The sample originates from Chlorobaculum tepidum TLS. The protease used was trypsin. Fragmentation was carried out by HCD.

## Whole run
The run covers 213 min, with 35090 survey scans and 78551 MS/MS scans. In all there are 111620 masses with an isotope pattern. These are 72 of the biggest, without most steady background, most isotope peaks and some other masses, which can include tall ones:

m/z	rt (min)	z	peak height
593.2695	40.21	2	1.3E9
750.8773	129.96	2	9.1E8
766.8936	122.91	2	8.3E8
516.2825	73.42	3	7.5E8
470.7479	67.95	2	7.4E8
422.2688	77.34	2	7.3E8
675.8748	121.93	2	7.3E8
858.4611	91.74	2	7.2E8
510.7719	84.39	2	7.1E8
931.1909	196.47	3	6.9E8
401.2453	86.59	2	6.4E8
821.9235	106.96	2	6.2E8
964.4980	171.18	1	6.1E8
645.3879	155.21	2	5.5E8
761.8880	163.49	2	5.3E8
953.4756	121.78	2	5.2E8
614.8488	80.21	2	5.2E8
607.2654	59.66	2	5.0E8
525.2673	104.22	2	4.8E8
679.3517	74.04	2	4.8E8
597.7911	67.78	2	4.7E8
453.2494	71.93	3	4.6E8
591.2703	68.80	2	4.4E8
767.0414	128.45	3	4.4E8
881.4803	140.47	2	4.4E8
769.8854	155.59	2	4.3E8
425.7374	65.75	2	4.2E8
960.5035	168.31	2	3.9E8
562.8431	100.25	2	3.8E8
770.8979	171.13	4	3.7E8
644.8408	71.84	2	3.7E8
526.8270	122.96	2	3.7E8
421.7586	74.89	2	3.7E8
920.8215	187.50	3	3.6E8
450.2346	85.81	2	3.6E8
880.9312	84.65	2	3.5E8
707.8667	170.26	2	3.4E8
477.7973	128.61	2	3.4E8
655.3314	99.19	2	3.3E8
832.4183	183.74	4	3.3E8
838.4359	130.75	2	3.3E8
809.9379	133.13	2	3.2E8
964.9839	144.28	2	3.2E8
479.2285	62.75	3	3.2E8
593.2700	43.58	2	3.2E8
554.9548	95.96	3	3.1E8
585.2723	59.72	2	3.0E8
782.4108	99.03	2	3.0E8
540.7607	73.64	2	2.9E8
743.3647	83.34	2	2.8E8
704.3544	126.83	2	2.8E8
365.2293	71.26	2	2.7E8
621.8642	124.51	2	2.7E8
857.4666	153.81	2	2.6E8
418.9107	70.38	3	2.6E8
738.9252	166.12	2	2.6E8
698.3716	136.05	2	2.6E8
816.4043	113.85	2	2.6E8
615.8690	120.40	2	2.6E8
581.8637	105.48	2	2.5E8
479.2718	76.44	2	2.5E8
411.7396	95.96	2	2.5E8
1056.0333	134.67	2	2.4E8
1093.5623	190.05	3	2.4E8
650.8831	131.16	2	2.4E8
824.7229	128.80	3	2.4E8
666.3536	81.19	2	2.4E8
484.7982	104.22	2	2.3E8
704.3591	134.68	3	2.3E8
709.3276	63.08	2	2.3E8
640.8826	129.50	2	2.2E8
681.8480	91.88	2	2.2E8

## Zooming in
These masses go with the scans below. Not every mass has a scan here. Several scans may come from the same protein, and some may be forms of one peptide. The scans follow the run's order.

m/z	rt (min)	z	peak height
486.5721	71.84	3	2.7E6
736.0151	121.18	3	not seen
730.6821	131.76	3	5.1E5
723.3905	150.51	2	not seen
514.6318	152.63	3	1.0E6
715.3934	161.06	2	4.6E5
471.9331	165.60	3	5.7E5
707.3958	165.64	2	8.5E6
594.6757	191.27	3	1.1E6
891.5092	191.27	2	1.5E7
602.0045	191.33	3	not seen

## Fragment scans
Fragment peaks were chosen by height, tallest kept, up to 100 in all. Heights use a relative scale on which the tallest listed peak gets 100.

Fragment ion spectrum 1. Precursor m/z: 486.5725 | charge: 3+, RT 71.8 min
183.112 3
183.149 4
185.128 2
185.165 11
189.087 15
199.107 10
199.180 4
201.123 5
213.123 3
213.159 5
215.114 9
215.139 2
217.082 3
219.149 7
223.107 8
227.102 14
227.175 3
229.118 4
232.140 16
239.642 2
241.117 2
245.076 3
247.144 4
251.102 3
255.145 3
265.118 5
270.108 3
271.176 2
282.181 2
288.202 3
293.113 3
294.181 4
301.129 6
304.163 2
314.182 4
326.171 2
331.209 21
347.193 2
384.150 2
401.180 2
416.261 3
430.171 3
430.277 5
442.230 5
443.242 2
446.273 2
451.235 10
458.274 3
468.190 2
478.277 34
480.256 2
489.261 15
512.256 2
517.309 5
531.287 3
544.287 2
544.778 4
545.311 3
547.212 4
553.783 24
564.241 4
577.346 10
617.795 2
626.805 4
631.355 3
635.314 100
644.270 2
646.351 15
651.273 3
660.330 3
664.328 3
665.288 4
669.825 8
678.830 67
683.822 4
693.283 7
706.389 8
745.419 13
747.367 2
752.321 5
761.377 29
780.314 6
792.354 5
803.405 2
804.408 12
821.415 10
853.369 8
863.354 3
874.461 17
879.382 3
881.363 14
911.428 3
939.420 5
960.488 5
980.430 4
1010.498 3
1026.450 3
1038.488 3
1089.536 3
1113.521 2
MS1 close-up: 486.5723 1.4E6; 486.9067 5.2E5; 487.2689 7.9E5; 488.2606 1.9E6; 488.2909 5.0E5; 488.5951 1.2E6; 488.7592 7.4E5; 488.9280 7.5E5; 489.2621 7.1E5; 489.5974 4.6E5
Leading candidate: TSYERDEVFVGR, 99%
Peak labels: 189.087 is b2 | 201.123 is int. EV-CO | 215.114 is y2-NH3 | 217.082 is int. DE-CO | 219.149 is int. VF-CO | 223.107 is int. SY-CO | 229.118 is int. EV | 232.140 is y2 | 239.642 is y4++ | 245.076 is int. DE | 247.144 is int. VF | 251.102 is int. SY | 265.118 is int. YE-CO | 293.113 is int. YE | 304.163 is int. FVG | 314.182 is y3-NH3 | 331.209 is y3 | 401.180 is int. ERD | 478.277 is y4 | 480.256 is y8-H2O++ | 489.261 is y8++ | 544.778 is y9-H2O++ | 553.783 is y9++ | 564.241 is int. YERD | 577.346 is y5 | 626.805 is y10-NH3++ | 635.314 is y10++ | 669.825 is y11-H2O++ | 678.830 is y11++ | 706.389 is y6 | 752.321 is b6 | 803.405 is y7-H2O | 821.415 is y7 | 853.369 is a7 | 863.354 is b7-H2O | 881.363 is b7 | 960.488 is y8-NH3 | 980.430 is b8 | 1089.536 is y9-NH3

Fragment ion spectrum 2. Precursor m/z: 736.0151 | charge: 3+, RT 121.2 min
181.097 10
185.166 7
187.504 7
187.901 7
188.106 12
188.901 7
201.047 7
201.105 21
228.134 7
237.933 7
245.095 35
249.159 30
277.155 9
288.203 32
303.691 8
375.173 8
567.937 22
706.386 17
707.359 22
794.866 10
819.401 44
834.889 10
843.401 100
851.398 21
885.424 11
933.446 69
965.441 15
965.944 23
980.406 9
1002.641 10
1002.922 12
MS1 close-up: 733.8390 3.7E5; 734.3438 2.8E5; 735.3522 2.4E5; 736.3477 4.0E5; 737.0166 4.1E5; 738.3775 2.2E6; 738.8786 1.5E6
Leading candidate: LYPM[+15.9949]PMTSYERDEVFVGR, 55% or LYPMPM[+15.9949]TSYERDEVFVGR, 5%
Peak labels, taking the likeliest candidate: 249.159 is a2 | 277.155 is b2 | 706.386 is y6 | 794.866 is y13++ | 834.889 is y14-NH3++ | 843.401 is y14++ | 933.446 is y16-CH4SO++ | 965.441 is y16++ | 965.944 is y16++ isotope

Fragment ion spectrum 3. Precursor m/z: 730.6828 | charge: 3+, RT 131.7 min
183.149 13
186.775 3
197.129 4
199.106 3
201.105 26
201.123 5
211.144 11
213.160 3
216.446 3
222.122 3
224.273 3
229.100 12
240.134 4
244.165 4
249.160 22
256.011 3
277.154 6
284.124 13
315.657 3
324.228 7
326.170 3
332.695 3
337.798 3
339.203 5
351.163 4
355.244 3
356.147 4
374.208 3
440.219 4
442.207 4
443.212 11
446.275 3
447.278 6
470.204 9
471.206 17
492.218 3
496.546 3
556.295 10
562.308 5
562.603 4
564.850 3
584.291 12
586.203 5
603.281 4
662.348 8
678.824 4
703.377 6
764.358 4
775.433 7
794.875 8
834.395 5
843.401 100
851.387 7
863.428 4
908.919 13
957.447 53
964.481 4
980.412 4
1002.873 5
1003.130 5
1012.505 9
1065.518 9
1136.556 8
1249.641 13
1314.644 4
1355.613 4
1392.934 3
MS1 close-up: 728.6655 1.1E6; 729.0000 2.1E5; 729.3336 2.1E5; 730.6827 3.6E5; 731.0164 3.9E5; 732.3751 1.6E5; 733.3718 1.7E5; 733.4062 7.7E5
Leading candidate: LYPMPMTSYERDEVFVGR, 90%
Peak labels: 201.105 is int. PM-CO | 229.100 is int. PM | 249.160 is a2 | 277.154 is b2 | 374.208 is b3 | 584.291 is b5-H2O | 678.824 is y11++ | 794.875 is y13++ | 834.395 is b7 | 843.401 is y14++ | 908.919 is y15++ | 957.447 is y16++

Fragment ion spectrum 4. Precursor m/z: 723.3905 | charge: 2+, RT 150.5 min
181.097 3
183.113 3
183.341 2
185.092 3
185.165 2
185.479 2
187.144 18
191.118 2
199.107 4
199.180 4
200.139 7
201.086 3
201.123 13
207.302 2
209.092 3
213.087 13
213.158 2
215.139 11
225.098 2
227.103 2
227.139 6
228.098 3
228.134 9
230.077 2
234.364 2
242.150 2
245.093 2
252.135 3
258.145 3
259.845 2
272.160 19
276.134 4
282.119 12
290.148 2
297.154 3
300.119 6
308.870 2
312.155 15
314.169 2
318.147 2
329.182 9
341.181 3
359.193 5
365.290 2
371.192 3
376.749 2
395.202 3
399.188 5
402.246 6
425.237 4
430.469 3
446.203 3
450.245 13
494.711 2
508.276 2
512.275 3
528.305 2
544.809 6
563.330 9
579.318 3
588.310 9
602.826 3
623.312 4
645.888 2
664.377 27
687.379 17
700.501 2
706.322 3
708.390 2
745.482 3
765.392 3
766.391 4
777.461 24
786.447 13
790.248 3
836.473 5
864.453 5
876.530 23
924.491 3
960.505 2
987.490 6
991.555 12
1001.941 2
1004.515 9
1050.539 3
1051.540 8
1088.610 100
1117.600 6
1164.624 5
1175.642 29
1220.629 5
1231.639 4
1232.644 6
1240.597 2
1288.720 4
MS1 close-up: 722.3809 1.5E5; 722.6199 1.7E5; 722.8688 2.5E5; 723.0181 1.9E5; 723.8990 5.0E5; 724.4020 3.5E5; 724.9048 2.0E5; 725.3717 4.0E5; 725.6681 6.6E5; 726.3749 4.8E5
Leading candidate: TLNLW[+31.9898]VVADNLR, 90%
Peak labels: 187.144 is a2 | 215.139 is b2 | 312.155 is b3-NH3 | 329.182 is b3 | 402.246 is y3 | 425.237 is b4-NH3 | 588.310 is y5 | 687.379 is y6 | 786.447 is y7 | 987.490 is y8-NH3 | 1004.515 is y8 | 1117.600 is y9 | 1231.639 is y10 | 1232.644 is y10 isotope

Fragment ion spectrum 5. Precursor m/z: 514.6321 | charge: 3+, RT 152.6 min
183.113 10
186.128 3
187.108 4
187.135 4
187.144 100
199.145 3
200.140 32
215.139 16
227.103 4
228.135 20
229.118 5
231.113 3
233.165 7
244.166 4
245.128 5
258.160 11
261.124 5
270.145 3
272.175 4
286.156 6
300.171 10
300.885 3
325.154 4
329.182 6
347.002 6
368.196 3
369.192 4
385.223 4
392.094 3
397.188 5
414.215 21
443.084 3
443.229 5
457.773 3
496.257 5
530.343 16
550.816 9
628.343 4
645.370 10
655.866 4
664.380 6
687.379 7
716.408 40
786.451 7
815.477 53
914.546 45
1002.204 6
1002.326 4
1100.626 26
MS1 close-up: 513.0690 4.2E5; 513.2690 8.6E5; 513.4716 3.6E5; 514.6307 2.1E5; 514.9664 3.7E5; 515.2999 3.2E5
Against scan 4, the neutral mass is about 96.11 Da heavier. Recurring here: scan 4's b2 and b3. Shifted by that mass: that scan's y8 to 1100.626 (y9 here).
Leading candidate: TLNLWVVADNLRK, 99%
Peak labels: 187.144 is a2 | 199.145 is int. VV | 200.140 is y3-NH3++ | 215.139 is b2 | 228.135 is int. LN | 258.160 is int. WV-CO | 272.175 is int. LW-CO | 286.156 is int. WV | 300.171 is int. LW | 329.182 is b3 | 385.223 is int. WVV | 414.215 is int. NLW | 457.773 is y8++ | 530.343 is y4 | 550.816 is y9++ | 628.343 is b5 | 645.370 is y5 | 655.866 is y11-NH3++ | 664.380 is y11++ | 716.408 is y6 | 815.477 is y7 | 914.546 is y8 | 1100.626 is y9

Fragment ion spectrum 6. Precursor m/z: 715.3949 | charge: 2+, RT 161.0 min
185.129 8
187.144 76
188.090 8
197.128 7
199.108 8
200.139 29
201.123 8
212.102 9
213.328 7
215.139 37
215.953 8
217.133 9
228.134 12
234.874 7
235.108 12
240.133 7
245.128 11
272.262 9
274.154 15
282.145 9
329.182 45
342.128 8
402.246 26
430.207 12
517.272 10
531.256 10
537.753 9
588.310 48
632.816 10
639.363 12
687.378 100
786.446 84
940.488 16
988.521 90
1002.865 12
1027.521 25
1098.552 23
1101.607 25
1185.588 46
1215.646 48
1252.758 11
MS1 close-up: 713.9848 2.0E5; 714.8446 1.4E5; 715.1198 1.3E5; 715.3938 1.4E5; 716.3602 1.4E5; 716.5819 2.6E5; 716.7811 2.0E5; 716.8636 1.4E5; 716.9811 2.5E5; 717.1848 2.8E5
Relative to scan 4, the neutral mass is about 15.99 Da lighter. The peaks in common include that scan's b2, b3, y3, y5, y6 and y7. Shifted by that mass: that scan's y8 to 988.521, y9 to 1101.607, y10 to 1215.646.
Leading candidate: TLNLW[+15.9949]VVADNLR, 90%
Peak labels: 187.144 is a2 | 197.128 is b2-H2O | 200.139 is int. LN-CO | 215.139 is b2 | 228.134 is int. LN | 329.182 is b3 | 402.246 is y3 | 430.207 is int. NLW[+15.9949] | 517.272 is y4 | 588.310 is y5 | 687.378 is y6 | 786.446 is y7 | 988.521 is y8 | 1101.607 is y9 | 1215.646 is y10

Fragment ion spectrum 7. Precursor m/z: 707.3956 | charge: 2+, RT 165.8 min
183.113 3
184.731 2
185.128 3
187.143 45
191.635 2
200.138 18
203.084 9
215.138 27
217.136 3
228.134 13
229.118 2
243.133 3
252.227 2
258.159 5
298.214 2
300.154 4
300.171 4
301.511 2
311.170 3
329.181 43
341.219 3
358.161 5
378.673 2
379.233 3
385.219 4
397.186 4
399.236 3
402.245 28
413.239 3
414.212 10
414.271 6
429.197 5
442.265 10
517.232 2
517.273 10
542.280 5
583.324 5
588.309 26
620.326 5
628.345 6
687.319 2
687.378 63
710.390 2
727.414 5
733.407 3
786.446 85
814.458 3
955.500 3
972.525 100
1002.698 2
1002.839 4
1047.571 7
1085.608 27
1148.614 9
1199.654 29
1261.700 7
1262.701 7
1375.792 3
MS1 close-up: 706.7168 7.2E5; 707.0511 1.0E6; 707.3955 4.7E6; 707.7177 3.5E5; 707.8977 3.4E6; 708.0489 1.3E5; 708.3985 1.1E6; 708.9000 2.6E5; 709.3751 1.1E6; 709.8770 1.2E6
Against scan 6, the neutral mass is about 16.00 Da lighter. The peaks in common include scan 6's b2, b3, y3, y4, y5, y6 and y7. Moved by the same mass: scan 6's y8 to 972.525, y9 to 1085.608, y10 to 1199.654.
Leading candidate: TLNLWVVADNLR, 99%
Peak labels: 187.143 is a2 | 200.138 is int. LN-CO | 215.138 is b2 | 228.134 is int. LN | 300.171 is int. LW | 311.170 is b3-H2O | 329.181 is b3 | 341.219 is int. LNL | 385.219 is y3-NH3 | 399.236 is int. LWV | 402.245 is y3 | 414.212 is int. NLW | 414.271 is a4 | 442.265 is b4 | 517.273 is y4 | 588.309 is y5 | 628.345 is b5 | 687.378 is y6 | 710.390 is b6-NH3 | 727.414 is b6 | 786.446 is y7 | 955.500 is y8-NH3 | 972.525 is y8 | 1085.608 is y9 | 1199.654 is y10

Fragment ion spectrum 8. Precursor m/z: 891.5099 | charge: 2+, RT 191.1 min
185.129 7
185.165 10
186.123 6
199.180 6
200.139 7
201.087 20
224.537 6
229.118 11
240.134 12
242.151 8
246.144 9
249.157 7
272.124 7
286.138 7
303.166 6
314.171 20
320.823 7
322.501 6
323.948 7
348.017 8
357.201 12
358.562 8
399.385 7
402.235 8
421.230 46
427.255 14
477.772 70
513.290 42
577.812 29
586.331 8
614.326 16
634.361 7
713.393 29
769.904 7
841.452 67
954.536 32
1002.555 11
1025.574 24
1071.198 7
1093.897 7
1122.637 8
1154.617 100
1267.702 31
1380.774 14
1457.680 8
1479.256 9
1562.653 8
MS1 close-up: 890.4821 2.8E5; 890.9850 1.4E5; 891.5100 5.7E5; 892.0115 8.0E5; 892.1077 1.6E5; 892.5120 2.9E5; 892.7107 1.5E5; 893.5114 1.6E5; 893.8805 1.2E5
Leading candidate: KGAATNAVQIAELLVGNL, 99%
Peak labels: 185.129 is int. IA | 186.123 is b2 | 201.087 is int. AE | 229.118 is y2-NH3 | 240.134 is b3-NH3 | 242.151 is int. QI | 246.144 is y2 | 286.138 is y3-NH3 | 303.166 is y3 | 314.171 is int. IAE | 402.235 is y4 | 421.230 is b9++ | 427.255 is int. IAEL | 477.772 is b10++ | 513.290 is b11++ | 577.812 is b12++ | 586.331 is a7 | 614.326 is b7 | 713.393 is b8 | 841.452 is b9 | 954.536 is b10 | 1025.574 is b11 | 1154.617 is b12 | 1267.702 is b13 | 1380.774 is b14

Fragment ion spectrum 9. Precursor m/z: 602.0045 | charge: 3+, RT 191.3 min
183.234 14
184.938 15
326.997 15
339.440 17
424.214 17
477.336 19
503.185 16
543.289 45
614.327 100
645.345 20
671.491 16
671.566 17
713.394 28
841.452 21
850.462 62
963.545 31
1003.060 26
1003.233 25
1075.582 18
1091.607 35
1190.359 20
Leading candidate: KGAATNAVQIAELLVGNL with a sodium ion in place of a proton (+21.982 Da) (unlocalised), 40%
Peak labels: 543.289 is b6 | 614.327 is b7 | 645.345 is b13++ | 713.394 is b8 | 841.452 is b9 | 850.462 is y8 | 963.545 is y9 | 1091.607 is y10

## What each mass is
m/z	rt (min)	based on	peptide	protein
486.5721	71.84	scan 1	TSYERDEVFVGR	asd
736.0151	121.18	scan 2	LYPM[+15.9949]PMTSYERDEVFVGR (uncertain)	asd, if the peptide is right
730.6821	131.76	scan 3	LYPMPMTSYERDEVFVGR	asd
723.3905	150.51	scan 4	TLNLW[+31.9898]VVADNLR	asd
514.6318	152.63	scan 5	TLNLWVVADNLRK	asd
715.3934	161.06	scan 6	TLNLW[+15.9949]VVADNLR	asd
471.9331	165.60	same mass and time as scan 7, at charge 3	TLNLWVVADNLR	asd
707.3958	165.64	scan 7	TLNLWVVADNLR	asd
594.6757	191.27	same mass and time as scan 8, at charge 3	KGAATNAVQIAELLVGNL	asd
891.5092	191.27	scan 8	KGAATNAVQIAELLVGNL	asd
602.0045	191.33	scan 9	KGAATNAVQIAELLVGNL with a sodium ion in place of a proton (+21.982 Da) (unlocalised) (only a guess)	asd, if the peptide is right

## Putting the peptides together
- Scans 1, 3, 4, 5, 6, 7 and 8: 5 peptides of Aspartate-semialdehyde dehydrogenase (asd, Q8KB62). These scans cover residues 282-299 and 309-338 of its 338 residues. Scans 2 and 9 may belong here too.